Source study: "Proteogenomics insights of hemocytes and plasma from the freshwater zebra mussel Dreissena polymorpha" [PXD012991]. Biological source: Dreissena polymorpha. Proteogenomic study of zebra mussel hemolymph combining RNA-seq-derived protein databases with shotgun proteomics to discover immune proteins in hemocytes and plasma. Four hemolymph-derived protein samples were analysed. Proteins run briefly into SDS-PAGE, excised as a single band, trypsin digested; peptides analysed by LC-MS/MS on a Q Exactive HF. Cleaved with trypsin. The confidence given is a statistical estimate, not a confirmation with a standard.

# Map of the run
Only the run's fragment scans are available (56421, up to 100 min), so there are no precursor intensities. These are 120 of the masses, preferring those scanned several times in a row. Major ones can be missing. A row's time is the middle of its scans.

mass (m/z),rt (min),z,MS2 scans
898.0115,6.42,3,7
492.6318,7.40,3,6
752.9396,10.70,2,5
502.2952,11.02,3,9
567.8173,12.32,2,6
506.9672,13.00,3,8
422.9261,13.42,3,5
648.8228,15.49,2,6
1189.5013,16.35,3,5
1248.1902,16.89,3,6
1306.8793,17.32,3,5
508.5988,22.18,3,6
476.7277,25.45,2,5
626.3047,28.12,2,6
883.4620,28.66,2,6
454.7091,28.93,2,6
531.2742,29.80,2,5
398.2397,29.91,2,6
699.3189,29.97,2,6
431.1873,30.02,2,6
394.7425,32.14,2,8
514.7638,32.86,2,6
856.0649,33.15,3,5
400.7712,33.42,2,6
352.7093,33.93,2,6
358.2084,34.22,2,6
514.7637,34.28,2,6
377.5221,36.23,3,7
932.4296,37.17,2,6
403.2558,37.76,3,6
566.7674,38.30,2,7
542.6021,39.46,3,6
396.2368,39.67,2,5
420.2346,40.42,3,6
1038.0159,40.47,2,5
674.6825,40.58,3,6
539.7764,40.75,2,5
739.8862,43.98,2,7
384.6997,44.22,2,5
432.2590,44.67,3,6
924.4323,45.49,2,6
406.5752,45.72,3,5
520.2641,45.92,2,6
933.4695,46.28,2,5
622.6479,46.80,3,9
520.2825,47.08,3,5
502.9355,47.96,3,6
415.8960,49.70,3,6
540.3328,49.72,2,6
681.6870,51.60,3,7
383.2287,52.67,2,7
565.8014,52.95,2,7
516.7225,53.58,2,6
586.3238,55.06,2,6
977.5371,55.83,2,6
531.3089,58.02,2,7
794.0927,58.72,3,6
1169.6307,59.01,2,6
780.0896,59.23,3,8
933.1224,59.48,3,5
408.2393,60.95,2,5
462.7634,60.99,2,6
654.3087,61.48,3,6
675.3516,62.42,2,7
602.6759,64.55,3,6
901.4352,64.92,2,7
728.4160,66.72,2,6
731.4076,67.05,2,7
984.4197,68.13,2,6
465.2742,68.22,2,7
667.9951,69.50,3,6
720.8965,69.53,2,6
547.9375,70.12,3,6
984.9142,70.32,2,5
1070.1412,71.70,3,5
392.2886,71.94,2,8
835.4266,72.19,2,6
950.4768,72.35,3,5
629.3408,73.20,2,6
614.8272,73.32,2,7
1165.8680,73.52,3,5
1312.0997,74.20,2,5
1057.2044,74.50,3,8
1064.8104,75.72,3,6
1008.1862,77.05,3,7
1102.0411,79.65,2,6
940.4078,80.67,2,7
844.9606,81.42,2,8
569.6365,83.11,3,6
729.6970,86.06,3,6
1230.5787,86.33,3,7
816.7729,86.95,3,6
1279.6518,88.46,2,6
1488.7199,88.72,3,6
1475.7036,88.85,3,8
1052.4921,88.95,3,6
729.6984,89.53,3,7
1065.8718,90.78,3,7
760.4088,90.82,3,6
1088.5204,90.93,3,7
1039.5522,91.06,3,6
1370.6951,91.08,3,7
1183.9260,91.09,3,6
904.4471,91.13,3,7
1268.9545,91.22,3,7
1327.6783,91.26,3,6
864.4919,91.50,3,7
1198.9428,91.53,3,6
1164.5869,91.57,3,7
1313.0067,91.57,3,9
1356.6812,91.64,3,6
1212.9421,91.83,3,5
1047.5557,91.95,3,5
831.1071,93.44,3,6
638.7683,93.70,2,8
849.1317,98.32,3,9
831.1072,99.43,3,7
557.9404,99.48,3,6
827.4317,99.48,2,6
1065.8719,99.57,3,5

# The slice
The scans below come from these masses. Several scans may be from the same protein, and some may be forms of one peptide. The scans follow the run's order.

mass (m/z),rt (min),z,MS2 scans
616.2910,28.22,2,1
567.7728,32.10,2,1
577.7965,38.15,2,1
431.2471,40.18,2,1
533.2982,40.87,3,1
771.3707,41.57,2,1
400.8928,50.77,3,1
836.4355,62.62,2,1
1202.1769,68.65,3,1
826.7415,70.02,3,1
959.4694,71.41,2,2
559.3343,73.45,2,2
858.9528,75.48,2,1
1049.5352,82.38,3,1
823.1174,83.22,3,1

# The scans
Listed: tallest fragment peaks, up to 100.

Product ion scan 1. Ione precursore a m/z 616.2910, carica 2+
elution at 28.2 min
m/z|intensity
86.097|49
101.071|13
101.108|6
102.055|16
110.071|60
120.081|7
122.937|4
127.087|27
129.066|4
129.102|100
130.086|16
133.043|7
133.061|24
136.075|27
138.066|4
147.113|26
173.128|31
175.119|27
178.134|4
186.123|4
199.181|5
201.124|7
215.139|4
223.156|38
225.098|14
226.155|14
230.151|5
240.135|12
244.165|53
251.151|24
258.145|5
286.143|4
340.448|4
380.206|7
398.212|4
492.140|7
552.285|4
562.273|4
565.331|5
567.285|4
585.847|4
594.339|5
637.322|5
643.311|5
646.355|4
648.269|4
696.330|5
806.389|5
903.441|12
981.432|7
Ions assigned: [(147.113, "y(1)"), (244.165, "y(2)"), (648.269, "y(5)"), (981.432, "y(8)"), (251.151, "b(2)"), (398.212, "b(3)"), (129.102, "y(1)-H2O"), (130.086, "y(1)-NH3"), (226.155, "y(2)-H2O"), (380.206, "b(3)-H2O"), (223.156, "a(2)"), (492.140, "SC[Carbamidomethyl]ED internal"), (86.097, "imm. L/I"), (101.108, "imm. K"), (102.055, "imm. E"), (110.071, "imm. H"), (120.081, "imm. F"), (133.043, "imm. C(cam)")]
Match: HIFVSC[Carbamidomethyl]EDPK
Est. probability: 98%
Other candidates: none in contention
From: Uncharacterized protein (DPMN_026635, A0A9D4LRI0)

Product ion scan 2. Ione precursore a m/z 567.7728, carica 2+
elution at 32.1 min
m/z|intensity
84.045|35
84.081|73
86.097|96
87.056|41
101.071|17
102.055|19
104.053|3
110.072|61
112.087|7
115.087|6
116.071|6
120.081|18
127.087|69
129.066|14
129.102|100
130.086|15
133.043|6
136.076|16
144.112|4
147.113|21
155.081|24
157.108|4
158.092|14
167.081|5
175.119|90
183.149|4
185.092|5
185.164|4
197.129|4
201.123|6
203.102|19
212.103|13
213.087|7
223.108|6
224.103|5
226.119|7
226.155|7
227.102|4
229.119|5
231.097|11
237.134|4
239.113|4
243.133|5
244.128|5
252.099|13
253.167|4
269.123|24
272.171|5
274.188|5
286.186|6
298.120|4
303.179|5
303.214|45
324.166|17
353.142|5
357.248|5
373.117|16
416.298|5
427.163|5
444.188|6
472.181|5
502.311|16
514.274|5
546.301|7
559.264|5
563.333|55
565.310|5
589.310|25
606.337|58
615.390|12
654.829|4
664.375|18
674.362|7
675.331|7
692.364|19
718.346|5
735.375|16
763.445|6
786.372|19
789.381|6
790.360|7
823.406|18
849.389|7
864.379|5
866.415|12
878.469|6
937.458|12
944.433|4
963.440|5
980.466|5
Ions assigned: no ion series assigned
Match: no confident match

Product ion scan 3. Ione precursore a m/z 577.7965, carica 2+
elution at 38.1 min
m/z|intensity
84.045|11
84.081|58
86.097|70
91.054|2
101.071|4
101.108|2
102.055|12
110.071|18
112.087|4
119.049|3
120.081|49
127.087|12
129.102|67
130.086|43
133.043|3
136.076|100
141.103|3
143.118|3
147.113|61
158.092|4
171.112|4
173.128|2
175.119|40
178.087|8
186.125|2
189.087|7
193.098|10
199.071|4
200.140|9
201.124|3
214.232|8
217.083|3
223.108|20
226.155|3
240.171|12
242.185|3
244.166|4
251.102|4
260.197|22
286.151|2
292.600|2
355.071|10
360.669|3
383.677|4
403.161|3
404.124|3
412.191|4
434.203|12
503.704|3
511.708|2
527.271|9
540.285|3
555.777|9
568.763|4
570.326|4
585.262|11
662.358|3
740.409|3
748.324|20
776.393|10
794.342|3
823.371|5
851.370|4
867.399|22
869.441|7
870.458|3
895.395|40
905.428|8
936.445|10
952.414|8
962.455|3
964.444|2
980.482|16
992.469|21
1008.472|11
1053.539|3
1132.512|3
Ions assigned: [(147.113, "y(1)"), (260.197, "y(2)"), (570.326, "y(4)"), (1053.539, "y(8)"), (527.271, "y(8)++"), (585.262, "b(5)"), (748.324, "b(6)"), (895.395, "b(7)"), (1008.472, "b(8)"), (129.102, "y(1)-H2O"), (130.086, "y(1)-NH3"), (242.185, "y(2)-H2O"), (171.112, "a(2)"), (867.399, "a(7)"), (980.482, "a(8)"), (794.342, "PDRDYF internal"), (84.081, "imm. K-NH3"), (86.097, "imm. L/I"), (101.108, "imm. K"), (112.087, "imm. R-NH3"), (120.081, "imm. F"), (136.076, "imm. Y")]
Match: TPDRDYFLK
Est. probability: 95%
Other candidates: none in contention
From: Uncharacterized protein (DPMN_026635, A0A9D4LRI0)

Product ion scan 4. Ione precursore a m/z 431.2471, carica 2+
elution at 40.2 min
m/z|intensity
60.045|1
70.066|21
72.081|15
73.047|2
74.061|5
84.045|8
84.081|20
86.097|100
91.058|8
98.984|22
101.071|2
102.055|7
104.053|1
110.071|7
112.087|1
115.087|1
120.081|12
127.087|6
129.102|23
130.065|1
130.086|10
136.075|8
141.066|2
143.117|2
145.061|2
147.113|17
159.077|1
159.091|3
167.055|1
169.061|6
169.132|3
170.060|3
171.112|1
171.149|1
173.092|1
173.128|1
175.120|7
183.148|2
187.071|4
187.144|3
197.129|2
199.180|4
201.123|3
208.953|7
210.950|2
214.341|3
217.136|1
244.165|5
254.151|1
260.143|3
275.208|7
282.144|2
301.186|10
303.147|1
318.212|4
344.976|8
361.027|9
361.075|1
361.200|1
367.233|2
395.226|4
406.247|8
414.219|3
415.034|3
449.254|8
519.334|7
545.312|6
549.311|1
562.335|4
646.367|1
Ions assigned: [(147.113, "y(1)"), (318.212, "y(2)"), (449.254, "y(3)"), (562.335, "y(4)"), (187.071, "b(2)"), (129.102, "y(1)-H2O"), (130.086, "y(1)-NH3"), (301.186, "y(2)-NH3"), (545.312, "y(4)-NH3"), (169.061, "b(2)-H2O"), (282.144, "b(3)-H2O"), (395.226, "b(4)-H2O"), (102.055, "a(1)"), (159.077, "a(2)"), (84.045, "imm. E-H2O"), (84.081, "imm. K-NH3"), (86.097, "imm. L/I"), (104.053, "imm. M")]
Match: EGLLMK[Carbamyl]K
Est. probability: 90%
Other candidates: none in contention
From: Uncharacterized protein (DPMN_026635, A0A9D4LRI0)

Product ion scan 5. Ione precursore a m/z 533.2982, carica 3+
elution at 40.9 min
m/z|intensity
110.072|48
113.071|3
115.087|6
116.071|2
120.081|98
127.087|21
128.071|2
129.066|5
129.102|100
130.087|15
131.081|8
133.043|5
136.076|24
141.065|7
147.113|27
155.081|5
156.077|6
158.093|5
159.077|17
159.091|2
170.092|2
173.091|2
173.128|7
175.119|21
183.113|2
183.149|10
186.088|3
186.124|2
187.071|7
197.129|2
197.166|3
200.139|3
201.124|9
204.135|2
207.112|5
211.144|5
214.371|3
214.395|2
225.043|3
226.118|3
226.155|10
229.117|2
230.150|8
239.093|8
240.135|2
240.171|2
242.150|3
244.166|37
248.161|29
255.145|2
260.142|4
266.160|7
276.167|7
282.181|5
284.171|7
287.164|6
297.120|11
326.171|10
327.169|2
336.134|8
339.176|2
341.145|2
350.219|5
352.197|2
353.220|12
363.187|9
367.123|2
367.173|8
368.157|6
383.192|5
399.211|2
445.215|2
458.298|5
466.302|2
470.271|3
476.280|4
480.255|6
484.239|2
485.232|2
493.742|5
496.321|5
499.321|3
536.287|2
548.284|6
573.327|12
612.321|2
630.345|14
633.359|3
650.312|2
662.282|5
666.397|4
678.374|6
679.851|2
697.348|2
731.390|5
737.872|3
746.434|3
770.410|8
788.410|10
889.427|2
Ions assigned: [(147.113, "y(1)"), (244.166, "y(2)"), (499.321, "y(5)"), (536.287, "b(4)"), (889.427, "b(7)"), (445.215, "b(7)++"), (493.742, "b(8)++"), (129.102, "y(1)-H2O"), (130.087, "y(1)-NH3"), (226.155, "y(2)-H2O"), (485.232, "b(8)-NH3++"), (612.321, "b(11)-H2O++"), (110.072, "imm. H"), (136.076, "imm. Y")]
Match: KLMYHSEPLAAIPK
Est. probability: 90%
Other candidates: none in contention
From: Uncharacterized protein (DPMN_026635, A0A9D4LRI0)

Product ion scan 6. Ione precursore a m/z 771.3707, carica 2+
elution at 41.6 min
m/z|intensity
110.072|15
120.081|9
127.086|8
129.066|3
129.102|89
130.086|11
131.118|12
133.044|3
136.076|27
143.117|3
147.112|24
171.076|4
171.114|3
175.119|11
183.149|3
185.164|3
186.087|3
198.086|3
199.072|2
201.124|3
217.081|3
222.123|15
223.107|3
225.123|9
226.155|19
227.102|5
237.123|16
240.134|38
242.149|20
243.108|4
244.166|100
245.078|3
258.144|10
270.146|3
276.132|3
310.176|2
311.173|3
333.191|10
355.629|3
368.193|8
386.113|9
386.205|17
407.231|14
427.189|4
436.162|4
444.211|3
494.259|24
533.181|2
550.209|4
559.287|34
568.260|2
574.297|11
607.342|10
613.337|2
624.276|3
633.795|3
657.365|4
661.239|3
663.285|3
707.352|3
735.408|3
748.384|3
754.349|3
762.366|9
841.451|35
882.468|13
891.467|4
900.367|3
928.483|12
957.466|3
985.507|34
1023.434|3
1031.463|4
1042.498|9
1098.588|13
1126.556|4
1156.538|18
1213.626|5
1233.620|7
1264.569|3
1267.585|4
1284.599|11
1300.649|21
Ions assigned: [(147.112, "y(1)"), (244.166, "y(2)"), (407.231, "y(3)"), (494.259, "y(4)"), (607.342, "y(5)"), (882.468, "y(7)"), (1042.498, "y(8)"), (1156.538, "y(9)"), (1284.599, "y(10)"), (258.144, "b(2)"), (386.205, "b(3)"), (568.260, "b(9)++"), (129.102, "y(1)-H2O"), (130.086, "y(1)-NH3"), (226.155, "y(2)-H2O"), (633.795, "y(10)-H2O++"), (240.134, "b(2)-H2O"), (368.193, "b(3)-H2O"), (1031.463, "b(8)-NH3"), (762.366, "precursor-H2O++"), (201.124, "IS internal"), (242.149, "QI internal"), (243.108, "QN internal"), (276.132, "FQ internal"), (436.162, "C[Carbamidomethyl]FQ internal"), (550.209, "QNC[Carbamidomethyl]F internal"), (120.081, "imm. F"), (133.044, "imm. C(cam)"), (136.076, "imm. Y")]
Match: EKQNC[Carbamidomethyl]FQISYPK
Est. probability: 90%
Other candidates: none in contention
From: Uncharacterized protein (DPMN_026635, A0A9D4LRI0)

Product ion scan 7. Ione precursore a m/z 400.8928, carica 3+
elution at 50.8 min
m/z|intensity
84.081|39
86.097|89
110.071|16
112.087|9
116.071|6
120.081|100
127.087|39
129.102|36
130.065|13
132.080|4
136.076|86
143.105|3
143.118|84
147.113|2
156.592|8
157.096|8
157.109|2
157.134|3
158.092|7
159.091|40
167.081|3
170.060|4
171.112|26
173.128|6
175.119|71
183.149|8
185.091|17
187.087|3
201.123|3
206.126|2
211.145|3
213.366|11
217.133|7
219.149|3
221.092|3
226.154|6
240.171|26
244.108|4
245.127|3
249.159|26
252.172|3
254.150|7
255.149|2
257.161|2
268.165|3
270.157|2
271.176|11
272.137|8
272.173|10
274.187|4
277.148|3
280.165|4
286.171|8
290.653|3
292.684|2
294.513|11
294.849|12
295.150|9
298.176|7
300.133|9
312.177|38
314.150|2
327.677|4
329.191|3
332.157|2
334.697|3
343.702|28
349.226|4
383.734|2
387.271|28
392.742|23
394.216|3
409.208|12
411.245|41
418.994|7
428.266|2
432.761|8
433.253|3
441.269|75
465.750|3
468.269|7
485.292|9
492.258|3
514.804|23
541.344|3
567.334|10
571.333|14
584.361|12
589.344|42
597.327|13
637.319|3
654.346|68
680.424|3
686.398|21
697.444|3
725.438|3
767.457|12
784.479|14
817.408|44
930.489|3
Ions assigned: [(175.119, "y(1)"), (312.177, "y(2)"), (156.592, "y(2)++"), (597.327, "y(4)"), (226.154, "b(2)"), (157.096, "b(3)++"), (254.150, "b(5)++"), (157.109, "y(1)-H2O"), (158.092, "y(1)-NH3"), (295.150, "y(2)-NH3"), (290.653, "y(4)-NH3++"), (84.081, "imm. K-NH3"), (110.071, "imm. H"), (112.087, "imm. R-NH3")]
Match: KPSPPPREHR
Est. probability: 30%
Other candidates: none in contention
From: Calpain catalytic domain-containing protein (DPMN_058981, A0A9D4C2R0), if the peptide is right

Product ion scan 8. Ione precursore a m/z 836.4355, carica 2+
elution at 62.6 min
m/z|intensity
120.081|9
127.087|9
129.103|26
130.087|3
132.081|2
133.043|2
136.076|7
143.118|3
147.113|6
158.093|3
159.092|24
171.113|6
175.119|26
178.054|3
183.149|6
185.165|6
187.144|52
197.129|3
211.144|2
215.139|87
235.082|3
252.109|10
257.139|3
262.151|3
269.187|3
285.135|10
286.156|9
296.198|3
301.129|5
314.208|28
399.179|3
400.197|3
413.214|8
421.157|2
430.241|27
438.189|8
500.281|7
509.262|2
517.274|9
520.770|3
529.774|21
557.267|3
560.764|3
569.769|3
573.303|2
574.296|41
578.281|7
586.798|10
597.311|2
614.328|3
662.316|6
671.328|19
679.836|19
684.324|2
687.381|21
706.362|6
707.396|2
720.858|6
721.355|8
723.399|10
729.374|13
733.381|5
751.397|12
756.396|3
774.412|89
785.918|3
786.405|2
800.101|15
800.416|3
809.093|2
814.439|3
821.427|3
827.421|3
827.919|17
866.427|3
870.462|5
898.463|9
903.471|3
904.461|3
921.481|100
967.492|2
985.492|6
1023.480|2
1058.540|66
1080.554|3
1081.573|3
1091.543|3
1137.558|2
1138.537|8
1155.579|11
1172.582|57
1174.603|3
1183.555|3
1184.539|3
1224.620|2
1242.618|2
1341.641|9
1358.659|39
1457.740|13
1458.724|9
Ions assigned: [(175.119, "y(1)"), (262.151, "y(2)"), (430.241, "y(4)"), (517.274, "y(5)"), (574.296, "y(6)"), (687.381, "y(7)"), (774.412, "y(8)"), (921.481, "y(9)"), (1058.540, "y(10)"), (529.774, "y(10)++"), (1172.582, "y(11)"), (586.798, "y(11)++"), (1358.659, "y(12)"), (679.836, "y(12)++"), (1457.740, "y(13)"), (729.374, "y(13)++"), (785.918, "y(14)++"), (215.139, "b(2)"), (314.208, "b(3)"), (614.328, "b(5)"), (751.397, "b(6)"), (898.463, "b(7)"), (985.492, "b(8)"), (1242.618, "b(11)"), (158.093, "y(1)-NH3"), (413.214, "y(4)-NH3"), (557.267, "y(6)-NH3"), (756.396, "y(8)-H2O"), (903.471, "y(9)-H2O"), (904.461, "y(9)-NH3"), (520.770, "y(10)-H2O++"), (578.281, "y(11)-NH3++"), (1341.641, "y(12)-NH3"), (671.328, "y(12)-NH3++"), (720.858, "y(13)-NH3++"), (197.129, "b(2)-H2O"), (296.198, "b(3)-H2O"), (733.381, "b(6)-H2O"), (1080.554, "b(9)-H2O"), (1224.620, "b(11)-H2O"), (187.144, "a(2)"), (723.399, "a(6)"), (870.462, "a(7)"), (827.919, "precursor-NH3++"), (143.118, "LG-CO internal"), (171.113, "LG internal"), (252.109, "NH internal"), (257.139, "HF-CO internal"), (285.135, "HF internal"), (286.156, "VW internal"), (301.129, "WN internal"), (399.179, "NHF internal"), (400.197, "VWN internal"), (438.189, "WNH internal"), (120.081, "imm. F"), (159.092, "imm. W"), (721.355, "y(13)-NH3++ M+1")]
Match: TLVWNHFSLGSPASR
Est. probability: 99%
Other candidates: none in contention
From: Fibrinogen C-terminal domain-containing protein (DPMN_129885, A0A9D4H6P2)

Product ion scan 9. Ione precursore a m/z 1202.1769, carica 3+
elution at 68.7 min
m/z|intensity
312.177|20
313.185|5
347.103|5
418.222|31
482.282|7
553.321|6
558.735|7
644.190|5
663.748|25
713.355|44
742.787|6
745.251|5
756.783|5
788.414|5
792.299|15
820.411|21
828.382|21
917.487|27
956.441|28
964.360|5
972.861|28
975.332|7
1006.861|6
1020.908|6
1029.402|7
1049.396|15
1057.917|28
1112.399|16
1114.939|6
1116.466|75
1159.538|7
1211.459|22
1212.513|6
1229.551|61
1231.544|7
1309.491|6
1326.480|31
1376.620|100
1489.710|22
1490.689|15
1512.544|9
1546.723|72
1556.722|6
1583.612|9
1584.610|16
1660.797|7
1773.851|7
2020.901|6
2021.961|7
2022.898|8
Ions assigned: [(312.177, "y(2)"), (482.282, "y(4)"), (553.321, "y(5)"), (713.355, "y(6)"), (828.382, "y(7)"), (956.441, "y(8)"), (1116.466, "y(9)"), (558.735, "y(9)++"), (1229.551, "y(10)"), (1376.620, "y(11)"), (1489.710, "y(12)"), (1546.723, "y(13)"), (1773.851, "y(15)"), (2020.901, "y(17)"), (347.103, "b(3)"), (644.190, "b(5)"), (745.251, "b(6)"), (975.332, "b(8)"), (1112.399, "b(9)"), (1211.459, "b(10)"), (1326.480, "b(11)"), (663.748, "b(11)++"), (1512.544, "b(12)"), (756.783, "b(12)++"), (1583.612, "b(13)"), (792.299, "b(13)++"), (972.861, "b(16)++"), (1029.402, "b(17)++"), (1057.917, "b(18)++"), (1212.513, "y(10)-NH3"), (964.360, "b(16)-NH3++"), (1049.396, "b(18)-NH3++"), (1584.610, "b(13) M+1")]
Match: C[Carbamidomethyl]ADC[Carbamidomethyl]HTTEHVDWASC[Carbamidomethyl]NLGIFLC[Carbamidomethyl]QDC[Carbamidomethyl]AGIHR as its M+1 isotope
Est. probability: 99%
Other candidates: none in contention
From: Uncharacterized protein (DPMN_026635, A0A9D4LRI0)

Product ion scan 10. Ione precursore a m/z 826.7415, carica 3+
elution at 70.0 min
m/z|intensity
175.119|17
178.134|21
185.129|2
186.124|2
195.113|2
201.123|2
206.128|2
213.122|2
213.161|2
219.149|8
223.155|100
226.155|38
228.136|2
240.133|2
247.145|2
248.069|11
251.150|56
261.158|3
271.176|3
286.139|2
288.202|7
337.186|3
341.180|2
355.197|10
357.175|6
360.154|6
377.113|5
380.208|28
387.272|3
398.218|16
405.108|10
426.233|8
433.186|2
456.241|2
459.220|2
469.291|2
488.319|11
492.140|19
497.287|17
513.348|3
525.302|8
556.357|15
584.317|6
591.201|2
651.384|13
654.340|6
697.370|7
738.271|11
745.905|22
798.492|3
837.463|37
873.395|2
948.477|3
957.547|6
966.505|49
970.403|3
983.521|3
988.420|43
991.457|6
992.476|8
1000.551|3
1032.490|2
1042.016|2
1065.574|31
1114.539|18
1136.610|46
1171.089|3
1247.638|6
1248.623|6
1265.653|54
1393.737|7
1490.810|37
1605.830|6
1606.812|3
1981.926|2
Compared with scan 1, this peptide measures about 1246.64 Da heavier. The peaks in common include scan 1's b(2) and b(3). Shifted by that mass: that scan's y(1) to 1393.737 (y(11) here), y(2) to 1490.810 (y(12) here).
Ions assigned: [(175.119, "y(1)"), (288.202, "y(2)"), (387.272, "y(3)"), (488.319, "y(4)"), (651.384, "y(5)"), (837.463, "y(6)"), (966.505, "y(7)"), (1065.574, "y(8)"), (1136.610, "y(9)"), (1265.653, "y(10)"), (1393.737, "y(11)"), (697.370, "y(11)++"), (1490.810, "y(12)"), (745.905, "y(12)++"), (1605.830, "y(13)"), (1981.926, "y(16)"), (1114.539, "y(18)++"), (1171.089, "y(19)++"), (251.150, "b(2)"), (398.218, "b(3)"), (497.287, "b(4)"), (584.317, "b(5)"), (873.395, "b(7)"), (988.420, "b(8)"), (271.176, "y(2)-NH3"), (1247.638, "y(10)-H2O"), (1248.623, "y(10)-NH3"), (1032.490, "y(17)-NH3++"), (380.208, "b(3)-H2O"), (970.403, "b(8)-H2O"), (223.155, "a(2)"), (469.291, "a(4)"), (201.123, "TV internal"), (213.161, "VI internal"), (219.149, "FV-CO internal"), (226.155, "PK internal"), (247.145, "FV internal"), (248.069, "SC[Carbamidomethyl] internal"), (261.158, "IF internal"), (337.186, "PKE-H2O internal"), (341.180, "DPK internal"), (355.197, "PKE internal"), (377.113, "SC[Carbamidomethyl]E internal"), (405.108, "C[Carbamidomethyl]ED internal"), (426.233, "PKEA internal"), (492.140, "SC[Carbamidomethyl]ED internal"), (525.302, "PKEAV internal")]
Match: HIFVSC[Carbamidomethyl]EDPKEAVEWYTVIR
Est. probability: 99%
Other candidates: none in contention
From: Uncharacterized protein (DPMN_026635, A0A9D4LRI0)

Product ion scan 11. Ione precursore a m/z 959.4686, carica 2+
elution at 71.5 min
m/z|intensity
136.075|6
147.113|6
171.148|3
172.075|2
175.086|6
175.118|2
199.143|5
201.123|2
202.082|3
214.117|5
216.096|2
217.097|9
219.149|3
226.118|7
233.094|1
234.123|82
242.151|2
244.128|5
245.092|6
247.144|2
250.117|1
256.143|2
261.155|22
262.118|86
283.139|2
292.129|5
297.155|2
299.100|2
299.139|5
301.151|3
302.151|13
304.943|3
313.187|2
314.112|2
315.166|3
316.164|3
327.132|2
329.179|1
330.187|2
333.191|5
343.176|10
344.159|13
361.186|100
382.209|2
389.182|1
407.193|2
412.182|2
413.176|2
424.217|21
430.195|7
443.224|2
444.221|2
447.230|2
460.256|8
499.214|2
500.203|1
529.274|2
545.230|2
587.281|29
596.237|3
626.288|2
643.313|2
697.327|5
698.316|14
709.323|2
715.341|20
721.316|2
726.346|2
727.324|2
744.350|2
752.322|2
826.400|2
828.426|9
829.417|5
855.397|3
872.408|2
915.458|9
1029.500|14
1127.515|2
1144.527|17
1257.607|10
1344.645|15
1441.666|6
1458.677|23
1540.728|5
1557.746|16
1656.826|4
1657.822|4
Ions assigned: [(147.113, "y(1)"), (261.155, "y(2)"), (424.217, "y(3)"), (587.281, "y(4)"), (715.341, "y(5)"), (828.426, "y(6)"), (915.458, "y(7)"), (1029.500, "y(8)"), (1144.527, "y(9)"), (1257.607, "y(10)"), (1344.645, "y(11)"), (1458.677, "y(12)"), (1557.746, "y(13)"), (1656.826, "y(14)"), (262.118, "b(2)"), (361.186, "b(3)"), (460.256, "b(4)"), (244.128, "y(2)-NH3"), (407.193, "y(3)-NH3"), (698.316, "y(5)-NH3"), (1441.666, "y(12)-NH3"), (1540.728, "y(13)-NH3"), (245.092, "b(2)-NH3"), (343.176, "b(3)-H2O"), (344.159, "b(3)-NH3"), (443.224, "b(4)-NH3"), (643.313, "b(6)-H2O"), (872.408, "b(8)-NH3"), (234.123, "a(2)"), (333.191, "a(3)"), (171.148, "VV-CO internal"), (199.143, "VV internal"), (201.123, "SL internal"), (202.082, "NS internal"), (214.117, "VN internal"), (219.149, "FV-CO internal"), (242.151, "IQ internal"), (247.144, "FV internal"), (283.139, "VNS-H2O internal"), (292.129, "QY internal"), (297.155, "NSL-H2O internal"), (299.139, "YY-CO internal"), (301.151, "VNS internal"), (313.187, "VVN internal"), (315.166, "NSL internal"), (327.132, "YY internal"), (329.179, "SIQ internal"), (430.195, "NSLD internal"), (136.075, "imm. Y"), (1657.822, "y(14) M+1")]
Match: NFVVNSLDNSIQYYNK
Est. probability: 99%
Other candidates: none in contention
From: Uncharacterized protein (DPMN_026635, A0A9D4LRI0)

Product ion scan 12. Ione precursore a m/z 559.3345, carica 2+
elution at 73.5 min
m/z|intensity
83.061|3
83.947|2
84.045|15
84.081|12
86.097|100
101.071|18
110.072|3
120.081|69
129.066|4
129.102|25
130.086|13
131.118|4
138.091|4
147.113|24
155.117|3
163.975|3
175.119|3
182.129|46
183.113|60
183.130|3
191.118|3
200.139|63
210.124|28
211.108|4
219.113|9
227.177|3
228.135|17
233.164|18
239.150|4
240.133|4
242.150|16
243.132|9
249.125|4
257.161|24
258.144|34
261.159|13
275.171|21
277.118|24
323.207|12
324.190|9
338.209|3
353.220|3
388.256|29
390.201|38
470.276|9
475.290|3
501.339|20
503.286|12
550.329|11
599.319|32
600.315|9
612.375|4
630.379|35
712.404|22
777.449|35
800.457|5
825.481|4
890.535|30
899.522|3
Ions assigned: [(147.113, "y(1)"), (275.171, "y(2)"), (388.256, "y(3)"), (501.339, "y(4)"), (630.379, "y(5)"), (777.449, "y(6)"), (890.535, "y(7)"), (228.135, "b(2)"), (129.102, "y(1)-H2O"), (130.086, "y(1)-NH3"), (257.161, "y(2)-H2O"), (258.144, "y(2)-NH3"), (612.375, "y(5)-H2O"), (210.124, "b(2)-H2O"), (211.108, "b(2)-NH3"), (323.207, "b(3)-H2O"), (324.190, "b(3)-NH3"), (470.276, "b(4)-H2O"), (599.319, "b(5)-H2O"), (712.404, "b(6)-H2O"), (825.481, "b(7)-H2O"), (101.071, "a(1)"), (200.139, "a(2)"), (550.329, "precursor-H2O++"), (227.177, "IL internal"), (233.164, "LF-CO internal"), (242.150, "LQ internal"), (243.132, "EI internal"), (249.125, "FE-CO internal"), (261.159, "LF internal"), (277.118, "FE internal"), (390.201, "LFE internal"), (503.286, "LFEI internal"), (84.045, "imm. E-H2O"), (84.081, "imm. K-NH3"), (86.097, "imm. L/I"), (120.081, "imm. F")]
Match: QVLFEILQK
Est. probability: 99%
Other candidates: none in contention
From: Uncharacterized protein (DPMN_026635, A0A9D4LRI0)

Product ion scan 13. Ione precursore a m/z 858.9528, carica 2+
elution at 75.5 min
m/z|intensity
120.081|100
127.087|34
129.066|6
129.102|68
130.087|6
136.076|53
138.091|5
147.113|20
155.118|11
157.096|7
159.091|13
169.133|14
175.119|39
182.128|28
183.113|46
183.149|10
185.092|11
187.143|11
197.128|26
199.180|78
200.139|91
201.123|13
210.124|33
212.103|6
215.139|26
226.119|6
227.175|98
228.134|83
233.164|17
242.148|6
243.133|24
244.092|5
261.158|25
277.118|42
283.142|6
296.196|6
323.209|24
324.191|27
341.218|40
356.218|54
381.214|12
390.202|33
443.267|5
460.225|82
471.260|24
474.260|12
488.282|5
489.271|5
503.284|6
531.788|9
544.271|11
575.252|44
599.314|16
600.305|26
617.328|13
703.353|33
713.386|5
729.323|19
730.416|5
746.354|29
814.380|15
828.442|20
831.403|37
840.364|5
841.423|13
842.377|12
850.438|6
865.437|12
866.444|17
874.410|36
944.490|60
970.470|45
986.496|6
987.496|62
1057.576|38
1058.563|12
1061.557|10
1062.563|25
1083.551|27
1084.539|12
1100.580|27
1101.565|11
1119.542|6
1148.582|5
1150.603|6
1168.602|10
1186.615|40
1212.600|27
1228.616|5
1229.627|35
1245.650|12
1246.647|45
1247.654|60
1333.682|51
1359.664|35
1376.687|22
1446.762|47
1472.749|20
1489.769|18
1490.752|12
Compared with scan 12, this peptide measures about 599.24 Da heavier. The peaks in common include scan 12's b(2). Moved by the same mass: that scan's y(1) to 746.354 (y(6) here), y(2) to 874.410 (y(7) here), y(3) to 987.496 (y(8) here), y(4) to 1100.580 (y(9) here), y(5) to 1229.627 (y(10) here).
Ions assigned: [(175.119, "y(1)"), (460.225, "y(4)"), (575.252, "y(5)"), (746.354, "y(6)"), (874.410, "y(7)"), (987.496, "y(8)"), (1100.580, "y(9)"), (1229.627, "y(10)"), (1376.687, "y(11)"), (1489.769, "y(12)"), (228.134, "b(2)"), (341.218, "b(3)"), (488.282, "b(4)"), (617.328, "b(5)"), (730.416, "b(6)"), (729.323, "y(6)-NH3"), (970.470, "y(8)-NH3"), (1083.551, "y(9)-NH3"), (1212.600, "y(10)-NH3"), (1359.664, "y(11)-NH3"), (1472.749, "y(12)-NH3"), (210.124, "b(2)-H2O"), (323.209, "b(3)-H2O"), (324.191, "b(3)-NH3"), (471.260, "b(4)-NH3"), (599.314, "b(5)-H2O"), (600.305, "b(5)-NH3"), (713.386, "b(6)-NH3"), (200.139, "a(2)"), (850.438, "precursor-NH3++"), (199.180, "IL-CO internal"), (215.139, "EI-CO internal"), (227.175, "IL internal"), (233.164, "LF-CO internal"), (242.148, "LQ internal"), (243.133, "EI internal"), (261.158, "LF internal"), (277.118, "FE internal"), (356.218, "EIL internal"), (390.202, "LFE internal"), (489.271, "VLFE internal"), (503.284, "LFEI internal"), (120.081, "imm. F")]
Match: QVLFEILQK[Carbamyl]DGNNR
Est. probability: 90%
Other candidates: none in contention
From: Uncharacterized protein (DPMN_026635, A0A9D4LRI0)

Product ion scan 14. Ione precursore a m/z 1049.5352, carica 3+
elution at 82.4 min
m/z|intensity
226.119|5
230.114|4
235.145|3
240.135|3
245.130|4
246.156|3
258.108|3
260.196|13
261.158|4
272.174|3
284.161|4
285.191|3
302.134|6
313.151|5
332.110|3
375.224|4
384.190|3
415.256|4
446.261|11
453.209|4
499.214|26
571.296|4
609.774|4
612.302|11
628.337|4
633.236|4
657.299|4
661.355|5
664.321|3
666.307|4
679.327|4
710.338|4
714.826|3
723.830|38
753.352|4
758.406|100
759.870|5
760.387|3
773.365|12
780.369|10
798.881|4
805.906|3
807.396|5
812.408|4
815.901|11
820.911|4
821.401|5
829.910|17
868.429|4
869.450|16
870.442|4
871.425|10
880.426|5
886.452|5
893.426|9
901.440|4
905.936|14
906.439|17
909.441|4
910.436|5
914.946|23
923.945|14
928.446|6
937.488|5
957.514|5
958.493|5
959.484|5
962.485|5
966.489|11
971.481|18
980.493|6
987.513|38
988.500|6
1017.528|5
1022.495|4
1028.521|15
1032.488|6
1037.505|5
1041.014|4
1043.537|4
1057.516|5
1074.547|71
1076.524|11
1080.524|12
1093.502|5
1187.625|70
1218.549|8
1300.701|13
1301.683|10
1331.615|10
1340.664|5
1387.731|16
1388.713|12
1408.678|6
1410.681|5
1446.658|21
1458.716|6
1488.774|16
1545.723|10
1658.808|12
Ions assigned: [(260.196, "y(2)"), (375.224, "y(3)"), (446.261, "y(4)"), (661.355, "y(6)"), (758.406, "y(7)"), (886.452, "y(8)"), (987.513, "y(9)"), (1074.547, "y(10)"), (1187.625, "y(11)"), (1300.701, "y(12)"), (1387.731, "y(13)"), (1488.774, "y(14)"), (302.134, "b(3)"), (633.236, "b(6)"), (1218.549, "b(10)"), (609.774, "b(10)++"), (1331.615, "b(11)"), (666.307, "b(11)++"), (1446.658, "b(12)"), (723.830, "b(12)++"), (1545.723, "b(13)"), (773.365, "b(13)++"), (1658.808, "b(14)"), (829.910, "b(14)++"), (880.426, "b(15)++"), (923.945, "b(16)++"), (980.493, "b(17)++"), (869.450, "y(8)-NH3"), (1057.516, "y(10)-NH3"), (657.299, "b(11)-H2O++"), (714.826, "b(12)-H2O++"), (820.911, "b(14)-H2O++"), (821.401, "b(14)-NH3++"), (871.425, "b(15)-H2O++"), (914.946, "b(16)-H2O++"), (971.481, "b(17)-H2O++"), (1028.521, "b(18)-NH3++"), (1043.537, "precursor-H2O+++"), (226.119, "QP internal"), (230.114, "TQ internal"), (313.151, "QPS internal"), (332.110, "SED internal"), (384.190, "PSQA internal"), (415.256, "LTSI internal"), (499.214, "PSQAD internal"), (571.296, "DRWI internal"), (612.302, "PSQADI internal")]
Match: AETSEDKDRWIDVLTSIISTQPSQADIK
Est. probability: 99%
Other candidates: none in contention
From: Uncharacterized protein (DPMN_026635, A0A9D4LRI0)

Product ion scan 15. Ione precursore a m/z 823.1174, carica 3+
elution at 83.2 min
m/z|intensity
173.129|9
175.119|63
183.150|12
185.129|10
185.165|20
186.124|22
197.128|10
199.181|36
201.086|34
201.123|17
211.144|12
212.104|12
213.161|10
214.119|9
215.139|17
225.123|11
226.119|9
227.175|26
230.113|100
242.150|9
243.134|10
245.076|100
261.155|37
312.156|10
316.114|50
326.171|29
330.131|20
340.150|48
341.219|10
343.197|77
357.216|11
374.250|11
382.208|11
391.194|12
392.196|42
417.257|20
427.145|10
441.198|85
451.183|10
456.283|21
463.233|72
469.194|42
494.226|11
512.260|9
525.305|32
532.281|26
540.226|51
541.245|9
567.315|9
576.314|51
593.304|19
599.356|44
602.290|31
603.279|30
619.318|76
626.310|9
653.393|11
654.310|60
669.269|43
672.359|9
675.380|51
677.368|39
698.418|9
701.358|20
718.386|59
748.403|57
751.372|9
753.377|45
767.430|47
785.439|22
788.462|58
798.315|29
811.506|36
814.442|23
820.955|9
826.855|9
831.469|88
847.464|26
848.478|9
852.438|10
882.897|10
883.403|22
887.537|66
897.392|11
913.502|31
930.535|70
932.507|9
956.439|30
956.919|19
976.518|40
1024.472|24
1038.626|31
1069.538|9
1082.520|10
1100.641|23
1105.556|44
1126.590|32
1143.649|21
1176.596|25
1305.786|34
Ions assigned: [(175.119, "y(1)"), (417.257, "y(3)"), (532.281, "y(4)"), (619.318, "y(5)"), (718.386, "y(6)"), (831.469, "y(7)"), (930.535, "y(8)"), (1143.649, "y(10)"), (230.113, "b(2)"), (343.197, "b(3)"), (456.283, "b(4)"), (672.359, "b(6)"), (785.439, "b(7)"), (602.290, "y(5)-NH3"), (701.358, "y(6)-NH3"), (814.442, "y(7)-NH3"), (913.502, "y(8)-NH3"), (212.104, "b(2)-H2O"), (326.171, "b(3)-NH3"), (567.315, "b(5)-H2O"), (767.430, "b(7)-H2O"), (330.131, "DDV internal"), (441.198, "PLDD internal"), (654.310, "PLDDVN internal")]
Match: TQLIESIPLDDVNVVLVSDK[Carbamyl]AR
Est. probability: 90%
Other candidates: none in contention
From: Uncharacterized protein (DPMN_026635, A0A9D4LRI0)

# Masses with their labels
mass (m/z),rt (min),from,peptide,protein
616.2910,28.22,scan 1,HIFVSC[Carbamidomethyl]EDPK,Uncharacterized protein (A0A9D4LRI0)
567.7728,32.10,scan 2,not assigned,-
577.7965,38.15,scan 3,TPDRDYFLK,Uncharacterized protein (A0A9D4LRI0)
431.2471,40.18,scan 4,EGLLMK[Carbamyl]K,Uncharacterized protein (A0A9D4LRI0)
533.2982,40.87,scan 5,KLMYHSEPLAAIPK,Uncharacterized protein (A0A9D4LRI0)
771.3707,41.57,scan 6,EKQNC[Carbamidomethyl]FQISYPK,Uncharacterized protein (A0A9D4LRI0)
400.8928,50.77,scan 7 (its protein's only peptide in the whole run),KPSPPPREHR (only a guess),"Calpain catalytic domain-containing protein (A0A9D4C2R0), if the peptide is right (rests on one peptide)"
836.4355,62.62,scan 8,TLVWNHFSLGSPASR,Fibrinogen C-terminal domain-containing protein (A0A9D4H6P2)
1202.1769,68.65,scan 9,C[Carbamidomethyl]ADC[Carbamidomethyl]HTTEHVDWASC[Carbamidomethyl]NLGIFLC[Carbamidomethyl]QDC[Carbamidomethyl]AGIHR as its M+1 isotope,Uncharacterized protein (A0A9D4LRI0)
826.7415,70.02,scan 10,HIFVSC[Carbamidomethyl]EDPKEAVEWYTVIR,Uncharacterized protein (A0A9D4LRI0)
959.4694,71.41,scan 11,NFVVNSLDNSIQYYNK,Uncharacterized protein (A0A9D4LRI0)
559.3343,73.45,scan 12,QVLFEILQK,Uncharacterized protein (A0A9D4LRI0)
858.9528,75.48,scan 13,QVLFEILQK[Carbamyl]DGNNR,Uncharacterized protein (A0A9D4LRI0)
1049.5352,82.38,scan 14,AETSEDKDRWIDVLTSIISTQPSQADIK,Uncharacterized protein (A0A9D4LRI0)
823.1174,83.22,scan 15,TQLIESIPLDDVNVVLVSDK[Carbamyl]AR,Uncharacterized protein (A0A9D4LRI0)

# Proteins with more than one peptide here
- Scans 1, 3, 4, 5, 6, 9, 10, 11, 12, 13, 14 and 15: 12 peptides of Uncharacterized protein (DPMN_026635, A0A9D4LRI0). These scans cover residues 7-50, 135-141, 152-201, 207-226, 280-293 and 325-361 of its 371 residues.